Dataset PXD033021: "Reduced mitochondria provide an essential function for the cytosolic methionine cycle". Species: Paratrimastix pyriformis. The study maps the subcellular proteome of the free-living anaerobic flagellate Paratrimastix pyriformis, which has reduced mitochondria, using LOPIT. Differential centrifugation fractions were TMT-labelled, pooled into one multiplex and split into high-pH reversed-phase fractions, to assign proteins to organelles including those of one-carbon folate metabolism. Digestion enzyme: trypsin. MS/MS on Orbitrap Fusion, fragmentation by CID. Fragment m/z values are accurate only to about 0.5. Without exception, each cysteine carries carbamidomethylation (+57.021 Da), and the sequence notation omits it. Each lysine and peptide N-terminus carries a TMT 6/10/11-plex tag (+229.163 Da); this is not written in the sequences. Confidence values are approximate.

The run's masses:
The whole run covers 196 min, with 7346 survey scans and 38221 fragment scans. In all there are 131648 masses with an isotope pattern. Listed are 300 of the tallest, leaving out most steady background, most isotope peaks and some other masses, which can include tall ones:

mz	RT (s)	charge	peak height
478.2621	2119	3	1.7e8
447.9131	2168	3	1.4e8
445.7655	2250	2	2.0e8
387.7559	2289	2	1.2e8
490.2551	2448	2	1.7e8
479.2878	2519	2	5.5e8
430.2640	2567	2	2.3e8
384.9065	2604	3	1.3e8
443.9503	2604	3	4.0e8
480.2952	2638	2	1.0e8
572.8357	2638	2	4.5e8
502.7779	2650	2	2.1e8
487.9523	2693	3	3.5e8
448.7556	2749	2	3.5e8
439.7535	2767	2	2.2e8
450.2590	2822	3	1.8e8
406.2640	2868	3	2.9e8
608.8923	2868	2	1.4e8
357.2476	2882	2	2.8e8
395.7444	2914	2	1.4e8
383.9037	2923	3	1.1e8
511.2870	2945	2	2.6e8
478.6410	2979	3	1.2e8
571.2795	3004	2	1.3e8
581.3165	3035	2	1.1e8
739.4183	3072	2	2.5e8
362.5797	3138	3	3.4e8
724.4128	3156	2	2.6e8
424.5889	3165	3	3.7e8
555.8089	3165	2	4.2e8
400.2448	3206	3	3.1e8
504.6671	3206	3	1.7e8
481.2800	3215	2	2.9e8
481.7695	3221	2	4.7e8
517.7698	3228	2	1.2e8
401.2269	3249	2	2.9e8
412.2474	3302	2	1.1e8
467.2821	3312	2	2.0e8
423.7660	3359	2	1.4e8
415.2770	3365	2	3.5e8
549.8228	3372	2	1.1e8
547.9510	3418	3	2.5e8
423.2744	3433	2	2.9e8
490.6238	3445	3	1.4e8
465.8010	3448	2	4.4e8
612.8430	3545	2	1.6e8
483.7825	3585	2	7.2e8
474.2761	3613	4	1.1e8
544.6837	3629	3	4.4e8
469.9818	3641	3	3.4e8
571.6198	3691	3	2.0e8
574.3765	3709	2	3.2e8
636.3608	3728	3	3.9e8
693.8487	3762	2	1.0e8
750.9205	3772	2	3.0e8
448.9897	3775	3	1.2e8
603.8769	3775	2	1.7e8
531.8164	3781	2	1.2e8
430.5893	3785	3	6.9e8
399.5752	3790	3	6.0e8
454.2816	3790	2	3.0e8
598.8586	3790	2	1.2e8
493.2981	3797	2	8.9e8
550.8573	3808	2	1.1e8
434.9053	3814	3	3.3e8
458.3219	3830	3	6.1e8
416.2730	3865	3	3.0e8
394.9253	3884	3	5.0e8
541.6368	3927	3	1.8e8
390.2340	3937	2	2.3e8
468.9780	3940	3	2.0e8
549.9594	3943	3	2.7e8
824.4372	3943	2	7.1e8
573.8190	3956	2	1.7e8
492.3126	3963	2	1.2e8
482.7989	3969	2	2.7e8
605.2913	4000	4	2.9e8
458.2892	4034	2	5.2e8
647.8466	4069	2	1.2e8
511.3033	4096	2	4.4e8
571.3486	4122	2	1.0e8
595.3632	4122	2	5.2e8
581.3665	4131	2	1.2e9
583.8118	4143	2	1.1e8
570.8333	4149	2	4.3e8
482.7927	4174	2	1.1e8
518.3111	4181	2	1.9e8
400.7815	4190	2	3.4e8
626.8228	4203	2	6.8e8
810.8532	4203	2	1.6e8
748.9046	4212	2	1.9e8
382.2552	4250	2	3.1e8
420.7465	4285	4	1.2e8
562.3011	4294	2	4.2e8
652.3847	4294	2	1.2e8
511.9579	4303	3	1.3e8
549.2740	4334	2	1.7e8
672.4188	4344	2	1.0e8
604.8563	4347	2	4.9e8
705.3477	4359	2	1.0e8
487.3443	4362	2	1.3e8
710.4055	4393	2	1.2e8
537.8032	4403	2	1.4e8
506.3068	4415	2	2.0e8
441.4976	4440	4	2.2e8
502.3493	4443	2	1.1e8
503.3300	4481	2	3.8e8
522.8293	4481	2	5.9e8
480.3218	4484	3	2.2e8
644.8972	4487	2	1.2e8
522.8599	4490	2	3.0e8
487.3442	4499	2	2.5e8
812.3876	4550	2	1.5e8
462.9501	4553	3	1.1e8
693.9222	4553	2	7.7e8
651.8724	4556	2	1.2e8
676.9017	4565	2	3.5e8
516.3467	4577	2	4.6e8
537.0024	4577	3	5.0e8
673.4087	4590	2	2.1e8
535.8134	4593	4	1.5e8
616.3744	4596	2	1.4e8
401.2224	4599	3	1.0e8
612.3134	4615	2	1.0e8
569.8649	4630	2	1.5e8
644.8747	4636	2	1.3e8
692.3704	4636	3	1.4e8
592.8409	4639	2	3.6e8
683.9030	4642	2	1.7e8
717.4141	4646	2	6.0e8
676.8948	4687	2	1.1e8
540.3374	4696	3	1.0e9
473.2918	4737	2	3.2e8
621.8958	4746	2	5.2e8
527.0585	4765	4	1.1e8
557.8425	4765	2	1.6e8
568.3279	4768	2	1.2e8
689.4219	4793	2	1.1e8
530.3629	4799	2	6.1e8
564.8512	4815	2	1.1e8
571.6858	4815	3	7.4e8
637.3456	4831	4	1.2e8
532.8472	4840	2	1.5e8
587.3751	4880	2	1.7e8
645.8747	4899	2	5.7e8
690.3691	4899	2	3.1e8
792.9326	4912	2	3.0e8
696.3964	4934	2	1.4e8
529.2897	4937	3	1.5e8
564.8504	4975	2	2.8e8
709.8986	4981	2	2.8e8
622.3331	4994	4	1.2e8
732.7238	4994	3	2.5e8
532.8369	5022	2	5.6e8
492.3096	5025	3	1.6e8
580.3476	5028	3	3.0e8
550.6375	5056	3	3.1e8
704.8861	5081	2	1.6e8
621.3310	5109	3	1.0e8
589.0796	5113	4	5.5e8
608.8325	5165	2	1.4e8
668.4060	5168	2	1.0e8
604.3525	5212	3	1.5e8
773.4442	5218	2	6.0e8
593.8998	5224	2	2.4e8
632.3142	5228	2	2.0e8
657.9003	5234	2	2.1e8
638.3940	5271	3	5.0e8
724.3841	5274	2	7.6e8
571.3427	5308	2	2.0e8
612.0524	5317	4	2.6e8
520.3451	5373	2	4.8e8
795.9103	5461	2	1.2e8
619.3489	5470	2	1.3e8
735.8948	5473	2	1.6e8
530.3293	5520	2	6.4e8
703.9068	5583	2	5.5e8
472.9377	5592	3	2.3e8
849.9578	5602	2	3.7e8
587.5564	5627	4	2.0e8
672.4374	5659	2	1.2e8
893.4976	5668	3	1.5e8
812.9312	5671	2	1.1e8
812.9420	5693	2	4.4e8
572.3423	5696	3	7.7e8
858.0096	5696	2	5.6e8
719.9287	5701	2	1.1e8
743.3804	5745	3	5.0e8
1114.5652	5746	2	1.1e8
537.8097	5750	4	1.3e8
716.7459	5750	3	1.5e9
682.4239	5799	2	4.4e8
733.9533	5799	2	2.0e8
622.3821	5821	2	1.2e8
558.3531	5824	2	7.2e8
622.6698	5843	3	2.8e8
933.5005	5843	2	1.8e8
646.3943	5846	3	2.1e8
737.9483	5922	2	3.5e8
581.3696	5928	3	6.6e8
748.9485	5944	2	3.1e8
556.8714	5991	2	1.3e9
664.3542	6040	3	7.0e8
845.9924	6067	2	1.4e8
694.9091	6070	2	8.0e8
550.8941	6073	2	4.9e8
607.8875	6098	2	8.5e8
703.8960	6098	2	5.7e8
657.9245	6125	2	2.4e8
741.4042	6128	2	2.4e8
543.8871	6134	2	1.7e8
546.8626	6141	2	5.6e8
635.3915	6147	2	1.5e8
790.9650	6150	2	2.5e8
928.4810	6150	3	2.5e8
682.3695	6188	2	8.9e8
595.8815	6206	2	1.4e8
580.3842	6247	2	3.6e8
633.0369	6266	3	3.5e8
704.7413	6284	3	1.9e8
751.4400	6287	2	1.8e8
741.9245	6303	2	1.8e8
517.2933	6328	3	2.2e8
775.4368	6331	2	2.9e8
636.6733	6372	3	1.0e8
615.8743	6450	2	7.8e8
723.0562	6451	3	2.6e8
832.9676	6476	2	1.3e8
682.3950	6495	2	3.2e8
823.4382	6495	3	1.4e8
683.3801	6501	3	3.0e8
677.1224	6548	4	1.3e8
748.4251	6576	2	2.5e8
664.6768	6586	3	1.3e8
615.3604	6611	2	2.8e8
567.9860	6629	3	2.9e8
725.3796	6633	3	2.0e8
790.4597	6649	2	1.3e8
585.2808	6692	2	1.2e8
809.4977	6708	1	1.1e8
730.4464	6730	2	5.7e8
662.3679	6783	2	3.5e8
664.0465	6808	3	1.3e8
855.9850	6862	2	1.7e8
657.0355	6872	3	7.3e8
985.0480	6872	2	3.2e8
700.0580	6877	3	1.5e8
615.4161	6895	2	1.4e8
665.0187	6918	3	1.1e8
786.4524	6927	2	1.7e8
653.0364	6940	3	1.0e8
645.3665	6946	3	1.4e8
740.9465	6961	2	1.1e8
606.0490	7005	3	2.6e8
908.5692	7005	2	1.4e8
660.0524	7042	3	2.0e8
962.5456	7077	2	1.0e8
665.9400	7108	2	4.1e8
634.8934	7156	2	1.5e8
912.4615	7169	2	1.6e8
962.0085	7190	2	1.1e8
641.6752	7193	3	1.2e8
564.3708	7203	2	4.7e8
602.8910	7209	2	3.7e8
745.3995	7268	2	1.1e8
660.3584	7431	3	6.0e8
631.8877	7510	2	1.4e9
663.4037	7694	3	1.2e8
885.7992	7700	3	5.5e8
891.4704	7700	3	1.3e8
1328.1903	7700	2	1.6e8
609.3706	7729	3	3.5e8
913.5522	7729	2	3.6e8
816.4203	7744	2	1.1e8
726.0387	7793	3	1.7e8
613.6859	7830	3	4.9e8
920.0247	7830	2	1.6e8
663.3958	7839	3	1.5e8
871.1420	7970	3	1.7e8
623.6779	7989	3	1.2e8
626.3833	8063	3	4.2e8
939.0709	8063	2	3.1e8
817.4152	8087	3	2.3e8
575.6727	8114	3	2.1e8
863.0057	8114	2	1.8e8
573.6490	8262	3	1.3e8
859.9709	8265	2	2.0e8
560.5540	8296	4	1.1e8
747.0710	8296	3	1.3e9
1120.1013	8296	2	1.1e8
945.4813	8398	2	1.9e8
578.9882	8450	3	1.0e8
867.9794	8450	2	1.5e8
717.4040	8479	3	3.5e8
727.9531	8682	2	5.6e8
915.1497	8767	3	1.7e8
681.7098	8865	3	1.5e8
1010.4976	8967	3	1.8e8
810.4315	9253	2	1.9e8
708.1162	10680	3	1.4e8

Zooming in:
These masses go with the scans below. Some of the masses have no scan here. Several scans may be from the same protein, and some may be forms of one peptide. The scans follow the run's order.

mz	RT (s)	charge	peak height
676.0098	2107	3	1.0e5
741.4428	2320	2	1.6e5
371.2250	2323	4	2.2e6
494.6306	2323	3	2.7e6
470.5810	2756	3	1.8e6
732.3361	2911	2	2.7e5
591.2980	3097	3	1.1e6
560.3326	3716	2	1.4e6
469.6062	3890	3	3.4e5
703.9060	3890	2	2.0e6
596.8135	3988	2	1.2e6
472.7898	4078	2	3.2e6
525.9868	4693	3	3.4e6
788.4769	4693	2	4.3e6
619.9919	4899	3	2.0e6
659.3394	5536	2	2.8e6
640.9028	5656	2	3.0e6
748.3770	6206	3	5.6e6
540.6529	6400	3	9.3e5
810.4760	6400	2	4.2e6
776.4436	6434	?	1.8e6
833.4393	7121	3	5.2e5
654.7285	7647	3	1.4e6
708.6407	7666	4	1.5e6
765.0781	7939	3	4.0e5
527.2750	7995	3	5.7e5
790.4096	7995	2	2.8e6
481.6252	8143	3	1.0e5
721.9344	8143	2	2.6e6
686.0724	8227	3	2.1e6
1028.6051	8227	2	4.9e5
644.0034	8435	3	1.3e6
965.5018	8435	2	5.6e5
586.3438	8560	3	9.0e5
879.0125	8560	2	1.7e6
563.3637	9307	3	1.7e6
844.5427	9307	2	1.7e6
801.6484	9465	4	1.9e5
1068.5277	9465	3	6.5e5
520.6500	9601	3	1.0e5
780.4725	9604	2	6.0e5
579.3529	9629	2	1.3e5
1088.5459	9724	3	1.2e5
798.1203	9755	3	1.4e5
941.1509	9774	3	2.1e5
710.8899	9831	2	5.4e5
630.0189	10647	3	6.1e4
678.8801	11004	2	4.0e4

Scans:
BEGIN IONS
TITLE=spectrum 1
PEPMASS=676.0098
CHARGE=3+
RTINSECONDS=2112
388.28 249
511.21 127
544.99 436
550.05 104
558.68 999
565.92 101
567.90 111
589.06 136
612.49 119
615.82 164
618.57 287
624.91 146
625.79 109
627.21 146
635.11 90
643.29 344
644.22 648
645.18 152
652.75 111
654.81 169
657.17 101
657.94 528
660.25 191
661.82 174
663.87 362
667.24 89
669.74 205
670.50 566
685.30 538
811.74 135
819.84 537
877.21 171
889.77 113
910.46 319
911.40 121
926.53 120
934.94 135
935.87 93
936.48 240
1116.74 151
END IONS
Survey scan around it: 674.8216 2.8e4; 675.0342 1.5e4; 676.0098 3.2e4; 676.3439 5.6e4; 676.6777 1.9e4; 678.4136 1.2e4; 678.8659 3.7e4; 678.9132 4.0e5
Ions assigned:
ion	m/z
y4	388.28
y7 +PAE	685.30
y9 +PQ	910.46
b3 +ERE	644.22
b7^2	558.68
b12^2	819.84
b14^2 +GG	877.21
b15^2 +V	926.53
y12^2 or b3-17	627.21
b3 13C	645.18
y9 13C	911.40
Interpretation: EREESQQPQPAEGGVR
Estimated confidence: 0.90
Source protein: ATP-dependent RNA helicase (PAPYR_10712, A0ABQ8U5D4)

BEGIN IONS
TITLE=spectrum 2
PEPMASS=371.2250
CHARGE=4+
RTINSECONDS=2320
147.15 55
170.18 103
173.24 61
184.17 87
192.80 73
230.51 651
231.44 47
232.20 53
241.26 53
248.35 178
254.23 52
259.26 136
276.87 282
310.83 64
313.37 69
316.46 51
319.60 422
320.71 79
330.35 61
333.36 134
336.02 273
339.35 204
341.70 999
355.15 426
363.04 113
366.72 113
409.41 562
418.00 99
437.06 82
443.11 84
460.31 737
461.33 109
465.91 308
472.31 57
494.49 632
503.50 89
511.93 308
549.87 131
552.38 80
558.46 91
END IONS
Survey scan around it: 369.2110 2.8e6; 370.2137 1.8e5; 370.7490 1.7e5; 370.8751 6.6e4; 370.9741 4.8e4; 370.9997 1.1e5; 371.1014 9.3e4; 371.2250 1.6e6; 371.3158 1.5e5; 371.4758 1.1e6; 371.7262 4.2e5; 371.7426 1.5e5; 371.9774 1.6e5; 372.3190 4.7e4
Ions assigned:
ion	m/z
y2 +GR	232.20
y3 +M	363.04
y4 +P	460.31
y4^2	230.51
y5^2 +K	409.41
y6^2 +L	465.91
y7^2 +G	494.49
y8^2 +Q	558.46
b1^2 +H	184.17
b2^2 +Q	248.35
b3 +G	552.38
b3^2	276.87
b4^2 +L	333.36
b5^2 +K	511.93
b5^3	341.70
a1	339.35
y4 13C	461.33
Interpretation: HQGLKPMGR
Estimated confidence: 0.99
Source protein: 2'-phosphotransferase (PAPYR_717, A0ABQ8V0V5)

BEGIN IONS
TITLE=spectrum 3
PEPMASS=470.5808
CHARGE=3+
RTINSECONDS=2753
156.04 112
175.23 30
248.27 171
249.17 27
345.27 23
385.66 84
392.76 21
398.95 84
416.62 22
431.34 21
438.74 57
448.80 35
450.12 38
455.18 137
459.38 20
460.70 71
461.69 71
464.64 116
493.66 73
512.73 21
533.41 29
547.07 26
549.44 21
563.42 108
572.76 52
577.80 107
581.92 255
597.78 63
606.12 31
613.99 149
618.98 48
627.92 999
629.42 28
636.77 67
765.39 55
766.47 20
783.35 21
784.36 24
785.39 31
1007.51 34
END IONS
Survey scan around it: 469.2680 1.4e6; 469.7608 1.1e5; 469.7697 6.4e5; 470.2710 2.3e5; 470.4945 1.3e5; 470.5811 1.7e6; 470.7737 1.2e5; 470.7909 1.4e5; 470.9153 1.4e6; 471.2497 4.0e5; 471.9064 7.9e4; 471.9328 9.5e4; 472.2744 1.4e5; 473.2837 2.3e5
Ions assigned: none made
Interpretation: not identified

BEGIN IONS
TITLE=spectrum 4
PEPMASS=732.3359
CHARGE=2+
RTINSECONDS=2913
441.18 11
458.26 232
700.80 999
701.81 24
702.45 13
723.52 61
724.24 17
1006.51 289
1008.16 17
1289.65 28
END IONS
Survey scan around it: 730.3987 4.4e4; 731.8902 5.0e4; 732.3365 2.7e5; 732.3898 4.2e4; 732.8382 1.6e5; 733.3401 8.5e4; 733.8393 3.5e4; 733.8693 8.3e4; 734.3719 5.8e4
Ions assigned:
ion	m/z
y4	458.26
b7	1006.51
b10 +PAD	1289.65
y4-17	441.18
parent-18^2	723.52
Interpretation: EAENSMDPADR
Estimated confidence: 0.60
Source protein: Eukaryotic translation initiation factor 5 (PAPYR_3947, A0ABQ8UN48), if the peptide is right

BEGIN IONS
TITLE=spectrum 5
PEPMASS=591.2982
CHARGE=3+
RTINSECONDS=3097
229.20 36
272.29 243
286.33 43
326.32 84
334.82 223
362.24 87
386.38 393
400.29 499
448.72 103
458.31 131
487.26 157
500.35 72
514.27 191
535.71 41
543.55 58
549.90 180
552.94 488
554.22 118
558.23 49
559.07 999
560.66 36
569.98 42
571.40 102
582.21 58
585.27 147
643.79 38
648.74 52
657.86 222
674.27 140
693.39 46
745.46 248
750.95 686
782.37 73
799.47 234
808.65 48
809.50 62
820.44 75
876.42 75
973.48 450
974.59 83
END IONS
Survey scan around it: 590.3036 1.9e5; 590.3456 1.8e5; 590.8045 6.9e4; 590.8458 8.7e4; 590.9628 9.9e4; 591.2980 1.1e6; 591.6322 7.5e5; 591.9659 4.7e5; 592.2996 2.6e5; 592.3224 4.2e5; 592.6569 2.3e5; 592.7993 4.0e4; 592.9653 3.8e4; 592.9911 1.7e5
Ions assigned:
ion	m/z
y2 +RP	272.29
y4 +AD	458.31
y6 +SE	674.27
y7 +A	745.46
y8 +M	876.42
y9 +P	973.48
y9^2	487.26
y10^2 +M	552.94
b1 +R	386.38
b3 +GQ	571.40
b3^2	286.33
b4^2 +P	334.82
b5 +M	799.47
b5^2	400.29
b6^2 +P	448.72
b7^2 +M	514.27
b8^2 +A	549.90
b10^2 +SE	657.86
b11^2 +A	693.39
b12^2 +D	750.95
b5-17	782.37
y9 13C	974.59
Interpretation: RGQPMPMASEADRP
Estimated confidence: 0.99
Source protein: 2'-phosphotransferase (PAPYR_717, A0ABQ8V0V5)

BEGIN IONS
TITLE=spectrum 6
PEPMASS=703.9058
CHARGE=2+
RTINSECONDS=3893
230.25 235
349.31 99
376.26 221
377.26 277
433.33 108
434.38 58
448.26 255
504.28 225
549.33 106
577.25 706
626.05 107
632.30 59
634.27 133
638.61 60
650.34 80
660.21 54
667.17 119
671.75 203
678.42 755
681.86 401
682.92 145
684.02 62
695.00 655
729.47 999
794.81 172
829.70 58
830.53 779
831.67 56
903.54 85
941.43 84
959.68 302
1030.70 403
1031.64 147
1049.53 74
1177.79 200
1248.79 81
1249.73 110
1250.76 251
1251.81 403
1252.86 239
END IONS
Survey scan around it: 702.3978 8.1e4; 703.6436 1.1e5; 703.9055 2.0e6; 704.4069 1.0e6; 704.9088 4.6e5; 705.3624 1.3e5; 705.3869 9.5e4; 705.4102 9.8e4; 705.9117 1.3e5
Ions assigned:
ion	m/z
y1 +K	376.26
y2 +Q	504.28
y3 +Q	632.30
y4 +P	729.47
y5 +T	830.53
y6 +E	959.68
y7 +A	1030.70
b1 +F	377.26
b2 +A	448.26
b3 +E	577.25
b4 +T	678.42
b6 +PQ	903.54
a1	349.31
a3	549.33
a4	650.34
parent-18^2	695.00
y5 13C	831.67
Interpretation: FAETPQQK
Estimated confidence: 0.99
Source protein: CRE-EXC-7 protein (PAPYR_4709, A0ABQ8UJL3)

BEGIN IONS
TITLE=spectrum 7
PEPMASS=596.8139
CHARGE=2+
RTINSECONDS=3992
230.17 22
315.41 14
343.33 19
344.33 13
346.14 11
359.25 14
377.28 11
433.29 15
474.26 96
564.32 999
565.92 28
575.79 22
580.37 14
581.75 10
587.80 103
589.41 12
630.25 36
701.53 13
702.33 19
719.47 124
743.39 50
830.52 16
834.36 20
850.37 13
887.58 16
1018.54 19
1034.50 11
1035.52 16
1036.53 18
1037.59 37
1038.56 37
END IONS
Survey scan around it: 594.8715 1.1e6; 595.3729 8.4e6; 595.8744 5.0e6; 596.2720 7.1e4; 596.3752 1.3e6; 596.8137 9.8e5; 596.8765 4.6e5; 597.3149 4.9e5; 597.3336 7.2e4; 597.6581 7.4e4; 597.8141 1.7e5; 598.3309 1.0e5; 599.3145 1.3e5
Ions assigned:
ion	m/z
y7	719.47
y8 +D	834.36
b2 +ED	474.26
b4 +GV	630.25
b5 +I	743.39
b6 +S	830.52
b8 +GM	1018.54
parent-18^2	587.80
Interpretation: EDGVISGMR
Estimated confidence: 0.99
Source protein: 2'-phosphotransferase (PAPYR_717, A0ABQ8V0V5)

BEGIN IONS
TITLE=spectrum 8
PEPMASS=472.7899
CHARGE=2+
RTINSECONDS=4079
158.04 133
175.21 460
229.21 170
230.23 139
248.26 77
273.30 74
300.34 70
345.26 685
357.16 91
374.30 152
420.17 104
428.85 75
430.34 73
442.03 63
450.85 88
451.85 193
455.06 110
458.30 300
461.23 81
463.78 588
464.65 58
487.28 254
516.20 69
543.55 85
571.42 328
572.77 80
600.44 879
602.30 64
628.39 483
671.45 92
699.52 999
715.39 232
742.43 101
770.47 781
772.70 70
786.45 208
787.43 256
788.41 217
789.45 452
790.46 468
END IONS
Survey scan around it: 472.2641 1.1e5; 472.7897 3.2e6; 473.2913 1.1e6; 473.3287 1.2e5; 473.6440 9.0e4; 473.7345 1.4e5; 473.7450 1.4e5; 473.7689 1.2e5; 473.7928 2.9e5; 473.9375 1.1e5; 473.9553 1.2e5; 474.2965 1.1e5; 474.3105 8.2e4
Ions assigned:
ion	m/z
y1 +R	175.21
y4 +GAA	374.30
y5 +L	487.28
y6 +I	600.44
b1 +D	345.26
b2 +I	458.30
b3 +L	571.42
b4 +G	628.39
b5 +A	699.52
b6 +A	770.47
y2-17	229.21
y3-17	300.34
y4-17	357.16
a2	430.34
a3	543.55
a5	671.45
parent-18^2	463.78
Interpretation: DILGAAR
Estimated confidence: 0.99
Source protein: ATP-dependent RNA helicase (PAPYR_10712, A0ABQ8U5D4)

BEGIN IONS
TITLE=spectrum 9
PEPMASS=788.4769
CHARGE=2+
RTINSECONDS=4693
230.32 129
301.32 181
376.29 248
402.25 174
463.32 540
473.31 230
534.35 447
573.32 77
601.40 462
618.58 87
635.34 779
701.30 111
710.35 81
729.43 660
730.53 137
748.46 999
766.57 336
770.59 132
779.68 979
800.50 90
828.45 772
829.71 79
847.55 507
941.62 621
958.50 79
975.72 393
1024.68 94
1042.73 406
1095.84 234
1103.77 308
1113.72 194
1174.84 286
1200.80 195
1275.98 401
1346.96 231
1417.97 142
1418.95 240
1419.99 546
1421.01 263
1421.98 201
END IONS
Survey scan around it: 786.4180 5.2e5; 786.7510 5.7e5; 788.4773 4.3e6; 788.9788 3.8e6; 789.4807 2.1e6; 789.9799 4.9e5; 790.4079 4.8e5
Ions assigned:
ion	m/z
y1 +K	376.29
y2 +S	463.32
y3 +A	534.35
y4 +T	635.34
y5 +L	748.46
y6 +V	847.55
y7 +Q	975.72
y8 +Q	1103.77
y9 +A	1174.84
b1 +A	301.32
b2 +T	402.25
b3 +A	473.31
b4 +Q	601.40
b5 +Q	729.43
b6 +V	828.45
b7 +L	941.62
b8 +T	1042.73
b9 +A	1113.72
b10 +S	1200.80
y6-18	829.71
y7-17	958.50
b8-18	1024.68
a4	573.32
a6	800.50
parent-18^2	779.68
Interpretation: ATAQQVLTASK
Estimated confidence: 0.99
Source protein: Eukaryotic translation initiation factor 5 (PAPYR_3947, A0ABQ8UN48)

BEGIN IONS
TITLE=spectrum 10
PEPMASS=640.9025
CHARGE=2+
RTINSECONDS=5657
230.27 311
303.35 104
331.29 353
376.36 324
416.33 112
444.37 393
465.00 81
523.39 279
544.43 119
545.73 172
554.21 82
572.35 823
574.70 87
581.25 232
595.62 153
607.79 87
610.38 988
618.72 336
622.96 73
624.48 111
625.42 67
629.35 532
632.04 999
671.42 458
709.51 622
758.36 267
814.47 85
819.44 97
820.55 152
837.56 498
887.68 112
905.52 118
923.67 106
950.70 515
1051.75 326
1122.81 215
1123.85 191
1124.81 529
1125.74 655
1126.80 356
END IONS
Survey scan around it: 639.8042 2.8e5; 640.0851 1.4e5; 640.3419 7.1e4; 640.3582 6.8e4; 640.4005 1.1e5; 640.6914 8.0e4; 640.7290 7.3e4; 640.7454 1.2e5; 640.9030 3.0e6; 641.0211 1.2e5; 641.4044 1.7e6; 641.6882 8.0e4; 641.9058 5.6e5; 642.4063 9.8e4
Ions assigned:
ion	m/z
y1 +K	376.36
y2 +F	523.39
y3 +S	610.38
y4 +V	709.51
y5 +Q	837.56
y6 +L	950.70
b1 +T	331.29
b2 +L	444.37
b3 +Q	572.35
b4 +V	671.42
b6 +SF	905.52
y5-17	820.55
a1	303.35
a2	416.33
a3	544.43
parent-18^2	632.04
Interpretation: TLQVSFK
Estimated confidence: 0.99
Source protein: CRE-EXC-7 protein (PAPYR_4709, A0ABQ8UJL3)

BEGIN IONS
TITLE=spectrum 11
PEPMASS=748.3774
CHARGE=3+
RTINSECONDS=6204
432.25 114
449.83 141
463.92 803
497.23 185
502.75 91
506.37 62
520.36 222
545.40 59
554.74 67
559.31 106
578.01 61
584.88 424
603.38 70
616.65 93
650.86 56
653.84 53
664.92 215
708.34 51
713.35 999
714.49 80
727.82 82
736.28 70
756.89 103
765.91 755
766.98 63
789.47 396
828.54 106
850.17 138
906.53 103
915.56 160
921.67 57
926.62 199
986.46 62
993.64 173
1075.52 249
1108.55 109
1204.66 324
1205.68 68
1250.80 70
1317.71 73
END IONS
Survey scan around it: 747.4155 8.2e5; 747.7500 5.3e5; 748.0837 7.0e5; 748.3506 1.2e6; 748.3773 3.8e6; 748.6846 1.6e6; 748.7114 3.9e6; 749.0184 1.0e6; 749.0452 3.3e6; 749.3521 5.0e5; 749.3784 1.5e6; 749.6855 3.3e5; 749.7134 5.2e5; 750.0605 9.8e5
Ions assigned:
ion	m/z
y3 +CPR	432.25
y4 +L	545.40
y5 +A	616.65
y6 +P	713.35
y7 +D	828.54
y8 +S	915.56
y9 +C	1075.52
y10 +E	1204.66
y11 +I	1317.71
y12^2 +H	727.82
b5	789.47
b6 +H	926.62
b6^2	463.92
b7^2 +I	520.36
b8^2 +E	584.88
b9^2 +C	664.92
b10^2 +S	708.34
b11^2 +D	765.91
b13^2 +PA	850.17
b14^2 +L	906.53
b15^2 +C	986.46
b11-18^2	756.89
y6 13C	714.49
y10 13C	1205.68
Interpretation: FIIGEHIECSDPALCPR
Estimated confidence: 0.99
Source protein: EGF-like domain-containing protein (PAPYR_5007, A0ABQ8UNW8)

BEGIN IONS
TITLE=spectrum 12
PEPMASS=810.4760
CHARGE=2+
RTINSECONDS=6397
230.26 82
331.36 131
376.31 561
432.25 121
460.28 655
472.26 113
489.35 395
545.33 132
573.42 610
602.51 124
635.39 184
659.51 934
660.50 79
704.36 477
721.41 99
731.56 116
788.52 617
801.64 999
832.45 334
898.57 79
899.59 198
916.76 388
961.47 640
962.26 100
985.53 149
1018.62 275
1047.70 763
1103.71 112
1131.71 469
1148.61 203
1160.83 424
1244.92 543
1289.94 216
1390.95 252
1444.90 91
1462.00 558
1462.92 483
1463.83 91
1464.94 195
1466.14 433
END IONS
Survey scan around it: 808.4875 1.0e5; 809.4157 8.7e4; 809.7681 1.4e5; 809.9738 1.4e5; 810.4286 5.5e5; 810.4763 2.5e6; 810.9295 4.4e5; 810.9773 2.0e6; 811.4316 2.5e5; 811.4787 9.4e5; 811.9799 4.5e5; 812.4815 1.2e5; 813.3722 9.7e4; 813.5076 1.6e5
Ions assigned:
ion	m/z
y1 +K	376.31
y2 +L	489.35
y3 +L	602.51
y4 +G	659.51
y5 +E	788.52
y6 +Q	916.76
y7 +M	1047.70
y8 +I	1160.83
y9 +E	1289.94
b1 +T	331.36
b2 +E	460.28
b3 +I	573.42
b4 +M	704.36
b5 +Q	832.45
b6 +E	961.47
b7 +G	1018.62
b8 +L	1131.71
b9 +L	1244.92
y2-17	472.26
y6-18	898.57
y6-17	899.59
a2	432.25
a3	545.33
a8	1103.71
parent-18^2	801.64
y4 13C	660.50
Interpretation: TEIMQEGLLK
Estimated confidence: 0.99
Source protein: Major royal jelly protein (PAPYR_7265, A0ABQ8UJ78)

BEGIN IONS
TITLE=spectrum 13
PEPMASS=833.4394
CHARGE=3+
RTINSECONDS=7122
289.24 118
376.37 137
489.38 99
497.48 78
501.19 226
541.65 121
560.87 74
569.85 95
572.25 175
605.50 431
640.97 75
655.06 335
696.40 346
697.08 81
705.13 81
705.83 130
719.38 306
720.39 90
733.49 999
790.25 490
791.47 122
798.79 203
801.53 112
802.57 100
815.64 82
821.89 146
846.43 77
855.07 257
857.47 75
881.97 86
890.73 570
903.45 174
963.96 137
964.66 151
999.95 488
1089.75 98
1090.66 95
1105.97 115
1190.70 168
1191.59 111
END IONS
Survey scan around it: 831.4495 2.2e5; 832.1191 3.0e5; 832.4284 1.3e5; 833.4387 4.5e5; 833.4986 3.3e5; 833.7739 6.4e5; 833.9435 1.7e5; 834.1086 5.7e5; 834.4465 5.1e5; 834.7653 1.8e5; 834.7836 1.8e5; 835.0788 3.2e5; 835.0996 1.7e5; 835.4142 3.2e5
Ions assigned:
ion	m/z
y2 +NR	289.24
y4 +PD	501.19
y5 +A	572.25
y6 +F	719.38
y7 +A	790.25
y8 +L	903.45
y10 +TW	1190.70
y15^2	821.89
b7	857.47
b10^2 +HSG	569.85
b11^2 +A	605.50
b12^2 +V	655.06
b13^2 +T	705.83
b14^2 +W	798.79
b15^2 +L	855.07
b16^2 +A	890.73
b17^2 +F	963.96
b18^2 +A	999.95
b20^2 +PD	1105.97
b13-18^2	696.40
b16-18^2 or b16-17^2	881.97
y6 13C	720.39
y10 13C	1191.59
Interpretation: VLATGEGHSGAVTWLAFAPDNR
Estimated confidence: 0.99
Source protein: Cilia- and flagella-associated protein 52 (PAPYR_7297, A0ABQ8UDE3)

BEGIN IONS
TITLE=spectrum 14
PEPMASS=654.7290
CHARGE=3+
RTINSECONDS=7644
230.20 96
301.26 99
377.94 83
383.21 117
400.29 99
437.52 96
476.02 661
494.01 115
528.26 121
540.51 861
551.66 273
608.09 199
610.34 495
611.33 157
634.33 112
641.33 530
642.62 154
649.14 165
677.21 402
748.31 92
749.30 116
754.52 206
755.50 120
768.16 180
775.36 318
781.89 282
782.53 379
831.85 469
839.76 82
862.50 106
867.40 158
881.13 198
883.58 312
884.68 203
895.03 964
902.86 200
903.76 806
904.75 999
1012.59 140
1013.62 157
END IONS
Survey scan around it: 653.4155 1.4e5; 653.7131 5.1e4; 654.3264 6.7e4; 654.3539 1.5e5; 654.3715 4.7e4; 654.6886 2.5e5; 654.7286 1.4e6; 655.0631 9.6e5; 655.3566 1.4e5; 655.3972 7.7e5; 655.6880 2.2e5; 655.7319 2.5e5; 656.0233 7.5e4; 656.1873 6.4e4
Ions assigned:
ion	m/z
y3 +PQR	400.29
y5 +PL	610.34
y8^2 +ALR	476.02
y9^2 +E	540.51
y14^2	775.36
y15^2 +L	831.85
b1 +A	301.26
b4 +LGG	528.26
b5 +I	641.33
b6 +L	754.52
b6^2	377.94
b7 +E	883.58
b8 +E	1012.59
b11^2 +ALR	677.21
b13^2 +PL	781.89
b15^2 +PQ	895.03
y3-17	383.21
y7-17	862.50
y5 13C	611.33
b6 13C	755.50
b7 13C	884.68
Interpretation: ALGGILEEALRPLPQR
Estimated confidence: 0.99
Source protein: Uncharacterized protein (PAPYR_871, A0ABQ8UUQ2)

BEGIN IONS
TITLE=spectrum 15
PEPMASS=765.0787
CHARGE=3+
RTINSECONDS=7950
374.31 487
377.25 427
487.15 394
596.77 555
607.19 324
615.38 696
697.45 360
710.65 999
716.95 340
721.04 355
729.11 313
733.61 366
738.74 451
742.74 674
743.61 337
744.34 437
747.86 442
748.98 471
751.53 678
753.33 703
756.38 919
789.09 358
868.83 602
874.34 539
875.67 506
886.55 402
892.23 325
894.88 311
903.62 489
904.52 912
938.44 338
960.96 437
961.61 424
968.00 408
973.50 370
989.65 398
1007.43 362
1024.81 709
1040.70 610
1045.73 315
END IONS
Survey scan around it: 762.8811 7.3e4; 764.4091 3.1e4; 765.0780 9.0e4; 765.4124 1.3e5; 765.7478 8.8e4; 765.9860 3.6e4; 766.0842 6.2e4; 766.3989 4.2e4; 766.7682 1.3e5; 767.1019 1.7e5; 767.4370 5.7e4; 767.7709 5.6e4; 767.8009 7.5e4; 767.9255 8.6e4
Ions assigned:
ion	m/z
y4	374.31
y7 +GAL	615.38
y9 +MQ	874.34
y10 +V	973.50
b11^2	710.65
b14^2 +MQG	868.83
b16^2 +AL	960.96
b18^2 +GA	1024.81
y5 or y10^2	487.15
Interpretation: SLSLDGYQVQVMQGALGAAR
Estimated confidence: 0.90
Source protein: Uncharacterized protein (PAPYR_8014, A0ABQ8UG89)

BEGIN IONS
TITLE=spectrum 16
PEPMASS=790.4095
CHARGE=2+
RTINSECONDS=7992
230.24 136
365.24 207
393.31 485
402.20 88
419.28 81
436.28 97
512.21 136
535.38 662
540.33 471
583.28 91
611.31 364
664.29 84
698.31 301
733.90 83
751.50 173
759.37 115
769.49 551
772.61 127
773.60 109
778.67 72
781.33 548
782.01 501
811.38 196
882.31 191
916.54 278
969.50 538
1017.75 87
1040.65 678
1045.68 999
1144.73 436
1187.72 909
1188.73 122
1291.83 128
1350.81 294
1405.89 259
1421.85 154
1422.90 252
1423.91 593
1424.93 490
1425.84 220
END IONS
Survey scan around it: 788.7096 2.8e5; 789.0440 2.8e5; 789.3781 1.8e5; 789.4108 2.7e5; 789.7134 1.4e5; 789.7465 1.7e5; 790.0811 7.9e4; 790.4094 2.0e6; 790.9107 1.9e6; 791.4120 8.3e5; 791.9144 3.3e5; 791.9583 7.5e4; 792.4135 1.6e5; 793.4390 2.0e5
Ions assigned:
ion	m/z
y3 +FNR	436.28
y4 +V	535.38
y5 +E	664.29
y6 +F	811.38
y7 +A	882.31
y8 +S	969.50
y9 +A	1040.65
y10 +F	1187.72
b1 +Y	393.31
b2 +F	540.33
b3 +A	611.31
b4 +S	698.31
b5 +A	769.49
b6 +F	916.54
b7 +E	1045.68
b8 +V	1144.73
b9 +F	1291.83
b10 +N	1405.89
y3-17	419.28
b5-18	751.50
a1	365.24
a3	583.28
a2 or y9-18^2	512.21
parent-18^2	781.33
y10 13C	1188.73
Interpretation: YFASAFEVFNR
Estimated confidence: 0.99
Source protein: Eukaryotic translation initiation factor 5 (PAPYR_3947, A0ABQ8UN48)

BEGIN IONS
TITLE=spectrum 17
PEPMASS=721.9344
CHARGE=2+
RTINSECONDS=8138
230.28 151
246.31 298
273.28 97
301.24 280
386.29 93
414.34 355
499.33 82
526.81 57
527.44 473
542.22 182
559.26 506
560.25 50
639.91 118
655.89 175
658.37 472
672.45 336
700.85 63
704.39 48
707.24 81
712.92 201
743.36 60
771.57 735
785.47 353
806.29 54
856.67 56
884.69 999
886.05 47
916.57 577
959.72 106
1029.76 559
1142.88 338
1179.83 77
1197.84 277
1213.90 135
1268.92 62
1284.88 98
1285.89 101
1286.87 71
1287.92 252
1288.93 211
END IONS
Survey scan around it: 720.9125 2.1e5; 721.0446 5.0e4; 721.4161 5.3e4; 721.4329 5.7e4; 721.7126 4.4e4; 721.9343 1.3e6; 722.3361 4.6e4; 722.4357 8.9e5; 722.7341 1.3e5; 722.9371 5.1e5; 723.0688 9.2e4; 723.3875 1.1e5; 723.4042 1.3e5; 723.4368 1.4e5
Ions assigned:
ion	m/z
y2 +AR	246.31
y5 +PSE	559.26
y6 +L	672.45
y7 +L	785.47
y8 +M	916.57
y9 +L	1029.76
y10 +L	1142.88
b1 +A	301.24
b2 +L	414.34
b3 +L	527.44
b4 +M	658.37
b5 +L	771.57
b6 +L	884.69
b9 +PSE	1197.84
b10 +A	1268.92
b9-18	1179.83
a1	273.28
a2	386.29
a3	499.33
a6	856.67
parent-18^2	712.92
y5 13C	560.25
Interpretation: ALLMLLPSEAR
Estimated confidence: 0.99
Source protein: ATP-dependent RNA helicase (PAPYR_10712, A0ABQ8U5D4)

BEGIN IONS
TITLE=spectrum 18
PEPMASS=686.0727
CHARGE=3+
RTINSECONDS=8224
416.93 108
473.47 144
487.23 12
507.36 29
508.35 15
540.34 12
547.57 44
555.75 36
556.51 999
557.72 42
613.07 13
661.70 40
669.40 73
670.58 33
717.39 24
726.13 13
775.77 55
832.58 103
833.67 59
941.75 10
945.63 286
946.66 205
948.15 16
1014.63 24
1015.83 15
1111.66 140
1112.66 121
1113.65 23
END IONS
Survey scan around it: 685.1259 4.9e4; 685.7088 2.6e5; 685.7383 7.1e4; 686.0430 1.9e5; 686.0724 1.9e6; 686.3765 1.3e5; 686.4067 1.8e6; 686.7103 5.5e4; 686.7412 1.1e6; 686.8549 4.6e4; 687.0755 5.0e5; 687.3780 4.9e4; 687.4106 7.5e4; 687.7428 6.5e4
Ions assigned:
ion	m/z
y6	717.39
y9 +PTV	1014.63
y10 +P	1111.66
y10^2	556.51
b4	669.40
b5 +Y	832.58
b5^2	416.93
b6 +L	945.63
b6^2	473.47
y10-18^2	547.57
b10-18^2	661.70
b5 13C	833.67
b6 13C	946.66
y9 13C	1015.83
y10 13C	1112.66
Interpretation: LIVNYLPPTVTEAQLR
Estimated confidence: 0.90
Source protein: CRE-EXC-7 protein (PAPYR_4709, A0ABQ8UJL3)

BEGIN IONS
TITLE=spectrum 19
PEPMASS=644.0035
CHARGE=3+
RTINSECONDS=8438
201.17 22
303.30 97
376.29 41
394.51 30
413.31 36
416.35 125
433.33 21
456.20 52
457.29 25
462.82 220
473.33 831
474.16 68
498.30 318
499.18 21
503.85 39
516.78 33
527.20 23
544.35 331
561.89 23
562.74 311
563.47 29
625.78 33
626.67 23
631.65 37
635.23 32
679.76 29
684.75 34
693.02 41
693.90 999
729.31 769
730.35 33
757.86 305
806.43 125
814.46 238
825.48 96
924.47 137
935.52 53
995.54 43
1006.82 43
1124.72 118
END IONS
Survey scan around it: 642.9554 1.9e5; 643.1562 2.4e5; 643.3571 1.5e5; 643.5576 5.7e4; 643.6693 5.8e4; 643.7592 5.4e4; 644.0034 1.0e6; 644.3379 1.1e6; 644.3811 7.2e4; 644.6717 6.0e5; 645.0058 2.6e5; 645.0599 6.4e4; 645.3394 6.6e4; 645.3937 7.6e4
Ions assigned:
ion	m/z
y2 +QR	303.30
y3 +L	416.35
y4 +G	473.33
y5 +A	544.35
y7 +YV	806.43
y8 +E	935.52
y9^2 +A	503.85
b5	825.48
b6 +V	924.47
b6^2	462.82
b7 +A	995.54
b7^2	498.30
b8 +E	1124.72
b8^2	562.74
b10^2 +YV	693.90
b11^2 +A	729.31
b12^2 +G	757.86
b13^2 +L	814.46
y4-17	456.20
y4 13C	474.16
Interpretation: YTAEMVAEYVAGLQR
Estimated confidence: 0.99
Source protein: Protein kinase domain-containing protein (PAPYR_13102, A0ABQ8U526)

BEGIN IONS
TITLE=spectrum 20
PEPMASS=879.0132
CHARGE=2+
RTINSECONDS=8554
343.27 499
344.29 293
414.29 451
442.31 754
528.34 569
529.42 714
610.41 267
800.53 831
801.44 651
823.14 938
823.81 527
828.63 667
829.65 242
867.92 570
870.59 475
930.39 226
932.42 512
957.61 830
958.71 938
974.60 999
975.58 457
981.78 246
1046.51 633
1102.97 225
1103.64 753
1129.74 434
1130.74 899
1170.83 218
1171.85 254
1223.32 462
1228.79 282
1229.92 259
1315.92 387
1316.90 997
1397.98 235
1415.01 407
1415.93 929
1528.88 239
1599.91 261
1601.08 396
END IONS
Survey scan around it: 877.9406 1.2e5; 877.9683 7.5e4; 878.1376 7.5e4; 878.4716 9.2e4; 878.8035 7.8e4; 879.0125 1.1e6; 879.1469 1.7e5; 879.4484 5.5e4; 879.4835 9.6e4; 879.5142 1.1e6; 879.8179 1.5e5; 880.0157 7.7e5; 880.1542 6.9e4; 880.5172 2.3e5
Ions assigned:
ion	m/z
y7	828.63
y8 +E	957.61
y10 +GD	1129.74
y11 +V	1228.79
y12 +S	1315.92
y13 +V	1415.01
b1 +I	343.27
b2 +V	442.31
b3 +S	529.42
b6 +VGD	800.53
b10	1170.83
y13-17	1397.98
b4-18	610.41
a2	414.29
y7 13C	829.65
y11 13C	1229.92
Interpretation: IVSVGDEGAILIWR
Estimated confidence: 0.99
Source protein: Cilia- and flagella-associated protein 52 (PAPYR_7297, A0ABQ8UDE3)

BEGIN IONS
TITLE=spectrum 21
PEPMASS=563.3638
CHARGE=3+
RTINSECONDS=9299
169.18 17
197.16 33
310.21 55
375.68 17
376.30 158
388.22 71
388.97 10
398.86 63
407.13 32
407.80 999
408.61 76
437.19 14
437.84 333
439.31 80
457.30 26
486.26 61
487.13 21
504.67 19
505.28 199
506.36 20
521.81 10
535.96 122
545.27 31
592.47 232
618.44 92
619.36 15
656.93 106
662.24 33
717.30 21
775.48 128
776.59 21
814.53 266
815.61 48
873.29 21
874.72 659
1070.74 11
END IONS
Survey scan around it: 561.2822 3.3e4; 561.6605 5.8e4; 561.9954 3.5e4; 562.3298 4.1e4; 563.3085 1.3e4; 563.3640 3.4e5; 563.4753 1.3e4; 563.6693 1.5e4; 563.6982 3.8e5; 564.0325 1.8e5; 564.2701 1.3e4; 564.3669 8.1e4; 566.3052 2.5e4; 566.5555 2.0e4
Ions assigned:
ion	m/z
y1 +K	376.30
y2 +E	505.28
y3 +L	618.44
y5 +PV	814.53
y5^2	407.80
y6^2 +V	457.30
b5	775.48
b5^2	388.22
b6 +V	874.72
b6^2	437.84
b7^2 +P	486.26
b8 +V	1070.74
b8^2	535.96
b9^2 +L	592.47
b10^2 +E	656.93
y5-18^2	398.86
y2 13C	506.36
y3 13C	619.36
b5 13C	776.59
y5 13C	815.61
Interpretation: TLAFLVPVLEK
Estimated confidence: 0.99
Source protein: ATP-dependent RNA helicase (PAPYR_10712, A0ABQ8U5D4)

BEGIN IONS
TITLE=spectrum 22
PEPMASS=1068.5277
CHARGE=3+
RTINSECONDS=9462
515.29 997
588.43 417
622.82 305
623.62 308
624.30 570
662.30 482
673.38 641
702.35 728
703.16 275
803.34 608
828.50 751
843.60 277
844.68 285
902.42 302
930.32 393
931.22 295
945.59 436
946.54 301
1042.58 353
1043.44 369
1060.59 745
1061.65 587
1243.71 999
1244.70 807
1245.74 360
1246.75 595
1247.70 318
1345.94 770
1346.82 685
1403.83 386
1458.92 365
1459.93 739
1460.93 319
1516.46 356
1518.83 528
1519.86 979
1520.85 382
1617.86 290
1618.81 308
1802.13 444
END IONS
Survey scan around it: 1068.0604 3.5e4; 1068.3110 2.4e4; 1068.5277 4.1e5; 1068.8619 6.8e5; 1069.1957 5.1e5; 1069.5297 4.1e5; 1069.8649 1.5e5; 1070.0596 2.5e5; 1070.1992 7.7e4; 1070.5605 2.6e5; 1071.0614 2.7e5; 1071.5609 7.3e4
Ions assigned:
ion	m/z
y4	588.43
y6 +NT	803.34
y7 +V	902.42
y10 +PED	1243.71
y11 +C	1403.83
y12 +D	1518.83
y13 +V	1617.86
y15^2 +LQ	930.32
b3 +GLD	515.29
b4 +F	662.30
b7 +PSV	945.59
b8 +D	1060.59
b9 +W	1246.75
b11 +VL	1458.92
b13^2 +QV	843.60
b6-18	828.50
b7 13C	946.54
b8 13C	1061.65
y10 13C	1244.70
b9 13C	1247.70
y13 13C	1618.81
Interpretation: GLDFPSVDWVLQVDCPEDVNTYIHR
Estimated confidence: 0.99
Source protein: ATP-dependent RNA helicase (PAPYR_10712, A0ABQ8U5D4)

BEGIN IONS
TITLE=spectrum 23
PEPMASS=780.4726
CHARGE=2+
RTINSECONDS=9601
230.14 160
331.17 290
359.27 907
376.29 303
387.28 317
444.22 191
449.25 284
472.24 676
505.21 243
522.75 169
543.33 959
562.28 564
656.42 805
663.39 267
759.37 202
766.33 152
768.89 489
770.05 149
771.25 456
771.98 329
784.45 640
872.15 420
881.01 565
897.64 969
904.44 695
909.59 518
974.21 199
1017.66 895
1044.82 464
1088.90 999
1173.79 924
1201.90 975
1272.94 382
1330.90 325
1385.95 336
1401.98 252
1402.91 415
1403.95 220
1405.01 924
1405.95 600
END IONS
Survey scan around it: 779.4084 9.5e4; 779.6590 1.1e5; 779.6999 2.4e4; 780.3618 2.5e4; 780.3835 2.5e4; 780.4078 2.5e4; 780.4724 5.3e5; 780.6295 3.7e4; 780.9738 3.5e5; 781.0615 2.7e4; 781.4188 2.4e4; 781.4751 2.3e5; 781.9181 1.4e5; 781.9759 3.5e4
Ions assigned:
ion	m/z
y3 +VLR	387.28
y5 +FE	663.39
y7 +QI	904.44
y8 +L	1017.66
y9 +A	1088.90
y10 +L	1201.90
b1 +E	359.27
b2 +L	472.24
b3 +A	543.33
b4 +L	656.42
b5 +Q	784.45
b6 +I	897.64
b7 +F	1044.82
b8 +E	1173.79
b9 +V	1272.94
b10 +L	1385.95
y6-17	759.37
b5-18	766.33
a1	331.17
a2	444.22
parent-18^2	771.25
Interpretation: ELALQIFEVLR
Estimated confidence: 0.99
Source protein: ATP-dependent RNA helicase (PAPYR_10712, A0ABQ8U5D4)

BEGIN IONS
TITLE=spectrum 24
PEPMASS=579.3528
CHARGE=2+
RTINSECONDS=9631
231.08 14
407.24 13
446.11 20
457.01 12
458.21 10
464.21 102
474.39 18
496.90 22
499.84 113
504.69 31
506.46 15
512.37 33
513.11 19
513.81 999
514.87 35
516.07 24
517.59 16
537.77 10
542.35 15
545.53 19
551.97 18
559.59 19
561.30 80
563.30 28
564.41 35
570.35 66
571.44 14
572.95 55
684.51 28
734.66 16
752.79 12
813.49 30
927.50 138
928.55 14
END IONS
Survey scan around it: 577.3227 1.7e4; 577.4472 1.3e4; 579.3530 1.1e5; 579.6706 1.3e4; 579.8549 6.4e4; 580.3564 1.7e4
Ions assigned: none made
Interpretation: no reliable match

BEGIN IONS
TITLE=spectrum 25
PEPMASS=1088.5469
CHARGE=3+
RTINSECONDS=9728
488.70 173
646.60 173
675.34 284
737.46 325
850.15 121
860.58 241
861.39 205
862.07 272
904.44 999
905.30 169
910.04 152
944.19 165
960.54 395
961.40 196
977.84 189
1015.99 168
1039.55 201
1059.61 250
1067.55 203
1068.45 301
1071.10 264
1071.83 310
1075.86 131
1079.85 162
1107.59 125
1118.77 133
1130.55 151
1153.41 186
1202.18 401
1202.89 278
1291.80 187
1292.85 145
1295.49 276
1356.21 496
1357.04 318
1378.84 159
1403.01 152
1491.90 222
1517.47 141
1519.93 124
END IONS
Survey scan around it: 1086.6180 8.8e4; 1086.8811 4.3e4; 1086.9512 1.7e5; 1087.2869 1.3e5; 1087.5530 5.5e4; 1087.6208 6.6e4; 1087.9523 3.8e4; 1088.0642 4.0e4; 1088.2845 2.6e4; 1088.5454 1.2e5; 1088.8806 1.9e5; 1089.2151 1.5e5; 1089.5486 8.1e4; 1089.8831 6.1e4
Ions assigned:
ion	m/z
y6	675.34
y8 +VW	960.54
y9 +V	1059.61
y10 +A	1130.55
b8	1107.59
b10 +LA	1291.80
b10^2	646.60
b11 +S	1378.84
b12 +I	1491.90
b19^2	1067.55
b22^2 +AVV	1202.18
b23^2 +W	1295.49
y26-18^2	1356.21
y8 13C	961.40
b10 13C	1292.85
Interpretation: AFSPSEQMLASIGGIDDNAAVVWDVQTGR
Estimated confidence: 0.90
Source protein: Cilia- and flagella-associated protein 52 (PAPYR_7297, A0ABQ8UDE3)

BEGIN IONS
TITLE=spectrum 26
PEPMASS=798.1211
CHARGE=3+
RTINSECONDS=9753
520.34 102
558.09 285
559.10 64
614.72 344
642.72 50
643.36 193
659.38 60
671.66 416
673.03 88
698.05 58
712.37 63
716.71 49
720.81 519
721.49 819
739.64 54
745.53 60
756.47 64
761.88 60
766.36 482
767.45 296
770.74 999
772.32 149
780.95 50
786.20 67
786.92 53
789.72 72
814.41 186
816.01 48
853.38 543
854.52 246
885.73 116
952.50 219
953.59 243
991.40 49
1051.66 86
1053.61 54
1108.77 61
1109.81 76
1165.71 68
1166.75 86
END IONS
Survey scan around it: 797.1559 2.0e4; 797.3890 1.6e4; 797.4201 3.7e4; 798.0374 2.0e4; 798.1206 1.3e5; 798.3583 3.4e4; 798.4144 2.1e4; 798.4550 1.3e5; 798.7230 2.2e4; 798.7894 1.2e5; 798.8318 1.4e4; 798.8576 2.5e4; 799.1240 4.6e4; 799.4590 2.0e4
Ions assigned:
ion	m/z
y6	766.36
y7 +S	853.38
y8 +V	952.50
y9 +V	1051.66
y10 +G	1108.77
y11 +G	1165.71
b5	659.38
b6 +I	772.32
b7 +L	885.73
b10^2 +TAG	558.09
b11^2 +L	614.72
b12^2 +G	643.36
b13^2 +G	671.66
b14^2 +V	720.81
b15^2 +V	770.74
b16^2 +S	814.41
b21^2	1109.81
y15-18^2	745.53
y6 13C	767.45
y7 13C	854.52
Interpretation: SAN[+0.9840]GVILTAGLGGVVSPAYFLR
Estimated confidence: 0.80
Source protein: 2'-phosphotransferase (PAPYR_717, A0ABQ8V0V5), if the peptide is right

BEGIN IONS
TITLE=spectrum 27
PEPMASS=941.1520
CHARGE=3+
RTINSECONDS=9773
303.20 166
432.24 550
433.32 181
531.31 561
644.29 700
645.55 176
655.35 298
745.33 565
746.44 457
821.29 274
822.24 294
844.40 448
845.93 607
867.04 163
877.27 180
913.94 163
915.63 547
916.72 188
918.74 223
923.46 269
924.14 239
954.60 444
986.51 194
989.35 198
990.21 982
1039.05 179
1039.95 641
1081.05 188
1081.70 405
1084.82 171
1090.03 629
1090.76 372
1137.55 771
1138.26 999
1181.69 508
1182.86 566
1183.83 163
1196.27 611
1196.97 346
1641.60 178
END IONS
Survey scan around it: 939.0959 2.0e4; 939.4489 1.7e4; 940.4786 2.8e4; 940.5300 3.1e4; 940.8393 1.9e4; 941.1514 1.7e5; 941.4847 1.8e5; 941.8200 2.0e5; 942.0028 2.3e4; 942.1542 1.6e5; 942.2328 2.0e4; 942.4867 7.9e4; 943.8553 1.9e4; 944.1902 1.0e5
Ions assigned:
ion	m/z
y2 +QR	303.20
y3 +E	432.24
y5 +LV	644.29
y6 +T	745.33
y7 +V	844.40
y8 +A	915.63
y9 +A	986.51
y15^2	821.29
b9	1181.69
b15^2	918.74
b17^2 +AA	989.35
b18^2 +V	1039.05
y4 or b3	531.31
y3 13C	433.32
y8 13C	916.72
Interpretation: TSLLSDM[+15.9949]STPEADLEAAVTLVEQR
Estimated confidence: 0.90
Source protein: Major royal jelly protein (PAPYR_7265, A0ABQ8UJ78)

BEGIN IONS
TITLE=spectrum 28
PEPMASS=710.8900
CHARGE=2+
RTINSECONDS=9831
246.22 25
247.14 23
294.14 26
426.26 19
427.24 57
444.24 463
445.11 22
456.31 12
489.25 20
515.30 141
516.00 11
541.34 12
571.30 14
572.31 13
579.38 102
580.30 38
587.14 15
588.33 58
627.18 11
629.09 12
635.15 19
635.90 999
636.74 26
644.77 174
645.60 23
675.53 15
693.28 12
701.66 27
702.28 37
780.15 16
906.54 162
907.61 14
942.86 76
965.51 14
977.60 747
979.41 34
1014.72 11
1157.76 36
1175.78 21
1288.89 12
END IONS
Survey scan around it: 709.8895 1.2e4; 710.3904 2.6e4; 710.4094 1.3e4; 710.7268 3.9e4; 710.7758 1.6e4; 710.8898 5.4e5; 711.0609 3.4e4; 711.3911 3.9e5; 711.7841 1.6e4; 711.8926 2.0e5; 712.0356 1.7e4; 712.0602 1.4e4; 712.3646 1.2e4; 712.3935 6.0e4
Ions assigned:
ion	m/z
y2 +LN	246.22
y4 +PT	444.24
y5 +A	515.30
b6	906.54
b7 +A	977.60
b9 +PT	1175.78
y4-17	427.24
b9-18	1157.76
y4 13C	445.11
b6 13C	907.61
Interpretation: ILDMGFAPTLN
Estimated confidence: 0.99
Source protein: ATP-dependent RNA helicase (PAPYR_10712, A0ABQ8U5D4)

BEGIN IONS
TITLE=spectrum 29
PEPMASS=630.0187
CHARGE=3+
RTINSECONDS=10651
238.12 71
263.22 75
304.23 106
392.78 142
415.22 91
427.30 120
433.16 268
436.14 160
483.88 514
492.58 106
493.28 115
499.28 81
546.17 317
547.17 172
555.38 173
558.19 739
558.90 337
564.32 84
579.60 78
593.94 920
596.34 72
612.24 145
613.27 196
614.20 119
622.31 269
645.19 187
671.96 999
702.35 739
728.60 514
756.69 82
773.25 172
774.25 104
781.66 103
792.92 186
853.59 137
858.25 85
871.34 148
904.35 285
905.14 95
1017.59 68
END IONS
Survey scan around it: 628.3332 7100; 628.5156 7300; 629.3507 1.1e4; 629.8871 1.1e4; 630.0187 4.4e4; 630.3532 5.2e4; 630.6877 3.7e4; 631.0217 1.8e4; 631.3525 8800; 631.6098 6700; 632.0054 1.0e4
Ions assigned:
ion	m/z
y2 +ER	304.23
y3 +E	433.16
y4 +I	546.17
y5 +V	645.19
y6 +G	702.35
y7 +A	773.25
y8 +M	904.35
y9 +L	1017.59
b7	871.34
b8^2 +L	493.28
b9^2 +M	558.19
b10^2 +A	593.94
b11^2 +G	622.31
b12^2 +V	671.96
b13^2 +I	728.60
b14^2 +E	792.92
b8-18^2	483.88
b11-18^2	613.27
y7 13C	774.25
Interpretation: LADLAASLMAGVIEER
Estimated confidence: 0.99
Source protein: Uncharacterized protein (PAPYR_871, A0ABQ8UUQ2)

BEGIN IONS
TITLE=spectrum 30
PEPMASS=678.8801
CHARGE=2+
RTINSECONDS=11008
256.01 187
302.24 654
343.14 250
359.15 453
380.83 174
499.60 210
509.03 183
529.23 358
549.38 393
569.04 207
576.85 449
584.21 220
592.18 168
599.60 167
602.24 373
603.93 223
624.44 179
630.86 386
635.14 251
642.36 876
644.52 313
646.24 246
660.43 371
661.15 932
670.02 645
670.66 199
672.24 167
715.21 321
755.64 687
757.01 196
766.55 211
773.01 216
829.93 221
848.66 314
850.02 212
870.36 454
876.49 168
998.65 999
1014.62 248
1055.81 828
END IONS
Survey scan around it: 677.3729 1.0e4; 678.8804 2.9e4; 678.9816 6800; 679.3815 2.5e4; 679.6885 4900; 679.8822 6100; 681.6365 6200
Ions assigned:
ion	m/z
y2 +PW	302.24
y3 +G	359.15
y5 +DQ	602.24
y6 +L	715.21
y8 +WI	1014.62
b1 +L	343.14
b2 +W	529.23
b3 +I	642.36
b4 +L	755.64
b5 +D	870.36
b6 +Q	998.65
b7 +G	1055.81
y5-18	584.21
b3-18	624.44
parent-18^2	670.02
parent-17^2	670.66
Interpretation: LWILDQGPW
Estimated confidence: 0.99
Source protein: Major royal jelly protein (PAPYR_7265, A0ABQ8UJ78)

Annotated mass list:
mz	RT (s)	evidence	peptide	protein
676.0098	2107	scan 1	EREESQQPQPAEGGVR	ATP-dependent RNA helicase (A0ABQ8U5D4)
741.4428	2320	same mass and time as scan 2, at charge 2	HQGLKPMGR	2'-phosphotransferase (A0ABQ8V0V5)
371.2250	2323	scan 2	HQGLKPMGR	2'-phosphotransferase (A0ABQ8V0V5)
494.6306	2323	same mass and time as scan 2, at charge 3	HQGLKPMGR	2'-phosphotransferase (A0ABQ8V0V5)
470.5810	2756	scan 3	unlabelled	-
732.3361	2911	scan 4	EAENSMDPADR (uncertain)	Eukaryotic translation initiation factor 5 (A0ABQ8UN48), if the peptide is right
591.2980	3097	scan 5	RGQPMPMASEADRP	2'-phosphotransferase (A0ABQ8V0V5)
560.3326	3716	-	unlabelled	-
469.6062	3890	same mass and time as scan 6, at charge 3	FAETPQQK	CRE-EXC-7 protein (A0ABQ8UJL3)
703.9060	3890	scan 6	FAETPQQK	CRE-EXC-7 protein (A0ABQ8UJL3)
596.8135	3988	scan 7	EDGVISGMR	2'-phosphotransferase (A0ABQ8V0V5)
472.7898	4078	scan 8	DILGAAR	ATP-dependent RNA helicase (A0ABQ8U5D4)
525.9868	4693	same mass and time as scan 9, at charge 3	ATAQQVLTASK	Eukaryotic translation initiation factor 5 (A0ABQ8UN48)
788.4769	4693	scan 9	ATAQQVLTASK	Eukaryotic translation initiation factor 5 (A0ABQ8UN48)
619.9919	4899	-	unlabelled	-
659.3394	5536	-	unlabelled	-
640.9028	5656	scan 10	TLQVSFK	CRE-EXC-7 protein (A0ABQ8UJL3)
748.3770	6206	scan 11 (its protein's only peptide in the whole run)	FIIGEHIECSDPALCPR	EGF-like domain-containing protein (A0ABQ8UNW8) (rests on one peptide)
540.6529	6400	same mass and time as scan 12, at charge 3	TEIMQEGLLK	Major royal jelly protein (A0ABQ8UJ78)
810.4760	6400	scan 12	TEIMQEGLLK	Major royal jelly protein (A0ABQ8UJ78)
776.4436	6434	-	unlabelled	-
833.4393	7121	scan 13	VLATGEGHSGAVTWLAFAPDNR	Cilia- and flagella-associated protein 52 (A0ABQ8UDE3)
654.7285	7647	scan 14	ALGGILEEALRPLPQR	Uncharacterized protein (A0ABQ8UUQ2)
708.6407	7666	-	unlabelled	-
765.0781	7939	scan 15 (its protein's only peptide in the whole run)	SLSLDGYQVQVMQGALGAAR	Uncharacterized protein (A0ABQ8UG89) (rests on one peptide)
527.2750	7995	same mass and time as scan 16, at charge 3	YFASAFEVFNR	Eukaryotic translation initiation factor 5 (A0ABQ8UN48)
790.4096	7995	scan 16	YFASAFEVFNR	Eukaryotic translation initiation factor 5 (A0ABQ8UN48)
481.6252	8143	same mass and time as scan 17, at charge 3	ALLMLLPSEAR	ATP-dependent RNA helicase (A0ABQ8U5D4)
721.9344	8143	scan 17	ALLMLLPSEAR	ATP-dependent RNA helicase (A0ABQ8U5D4)
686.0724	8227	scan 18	LIVNYLPPTVTEAQLR	CRE-EXC-7 protein (A0ABQ8UJL3)
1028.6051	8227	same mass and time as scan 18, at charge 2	LIVNYLPPTVTEAQLR	CRE-EXC-7 protein (A0ABQ8UJL3)
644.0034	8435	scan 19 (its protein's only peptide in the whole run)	YTAEMVAEYVAGLQR	Protein kinase domain-containing protein (A0ABQ8U526) (rests on one peptide)
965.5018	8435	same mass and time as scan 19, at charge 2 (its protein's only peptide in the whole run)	YTAEMVAEYVAGLQR	Protein kinase domain-containing protein (A0ABQ8U526) (rests on one peptide)
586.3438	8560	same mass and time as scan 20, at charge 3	IVSVGDEGAILIWR	Cilia- and flagella-associated protein 52 (A0ABQ8UDE3)
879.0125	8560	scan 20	IVSVGDEGAILIWR	Cilia- and flagella-associated protein 52 (A0ABQ8UDE3)
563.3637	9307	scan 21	TLAFLVPVLEK	ATP-dependent RNA helicase (A0ABQ8U5D4)
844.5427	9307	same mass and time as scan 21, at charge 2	TLAFLVPVLEK	ATP-dependent RNA helicase (A0ABQ8U5D4)
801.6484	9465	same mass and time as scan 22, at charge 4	GLDFPSVDWVLQVDCPEDVNTYIHR	ATP-dependent RNA helicase (A0ABQ8U5D4)
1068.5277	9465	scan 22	GLDFPSVDWVLQVDCPEDVNTYIHR	ATP-dependent RNA helicase (A0ABQ8U5D4)
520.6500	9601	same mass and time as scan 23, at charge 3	ELALQIFEVLR	ATP-dependent RNA helicase (A0ABQ8U5D4)
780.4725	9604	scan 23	ELALQIFEVLR	ATP-dependent RNA helicase (A0ABQ8U5D4)
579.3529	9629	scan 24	unlabelled	-
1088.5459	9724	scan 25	AFSPSEQMLASIGGIDDNAAVVWDVQTGR	Cilia- and flagella-associated protein 52 (A0ABQ8UDE3)
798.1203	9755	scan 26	SAN[+0.9840]GVILTAGLGGVVSPAYFLR (uncertain)	2'-phosphotransferase (A0ABQ8V0V5), if the peptide is right
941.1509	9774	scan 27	TSLLSDM[+15.9949]STPEADLEAAVTLVEQR	Major royal jelly protein (A0ABQ8UJ78)
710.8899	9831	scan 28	ILDMGFAPTLN	ATP-dependent RNA helicase (A0ABQ8U5D4)
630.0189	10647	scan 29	LADLAASLMAGVIEER	Uncharacterized protein (A0ABQ8UUQ2)
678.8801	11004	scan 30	LWILDQGPW	Major royal jelly protein (A0ABQ8UJ78)

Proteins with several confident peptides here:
- Scans 1, 8, 17, 21, 22, 23 and 28: 7 peptides of ATP-dependent RNA helicase (PAPYR_10712, A0ABQ8U5D4). These scans cover residues 45-51, 57-67, 89-99, 164-174, 315-339, 352-362 and 727-742 of its 800 residues.
- Scans 2, 5 and 7: 3 peptides of 2'-phosphotransferase (PAPYR_717, A0ABQ8V0V5). These scans cover residues 125-133, 145-153 and 203-216 of its 216 residues. Scan 26 may belong here too.
- Scans 6, 10 and 18: 3 peptides of CRE-EXC-7 protein (PAPYR_4709, A0ABQ8UJL3). These scans cover residues 30-45, 190-197 and 449-455 of its 461 residues.
- Scans 9 and 16: 2 peptides of Eukaryotic translation initiation factor 5 (PAPYR_3947, A0ABQ8UN48). These scans cover residues 65-75 and 1405-1415 of its 1515 residues. Scan 4 may belong here too.
- Scans 12, 27 and 30: 3 peptides of Major royal jelly protein (PAPYR_7265, A0ABQ8UJ78). These scans cover residues 131-139, 283-306 and 456-465 of its 469 residues.
- Scans 13, 20 and 25: 3 peptides of Cilia- and flagella-associated protein 52 (PAPYR_7297, A0ABQ8UDE3). These scans cover residues 116-144, 668-689 and 691-704 of its 788 residues.
- Scans 14 and 29: 2 peptides of Uncharacterized protein (PAPYR_871, A0ABQ8UUQ2). These scans cover residues 441-456 and 535-550 of its 841 residues.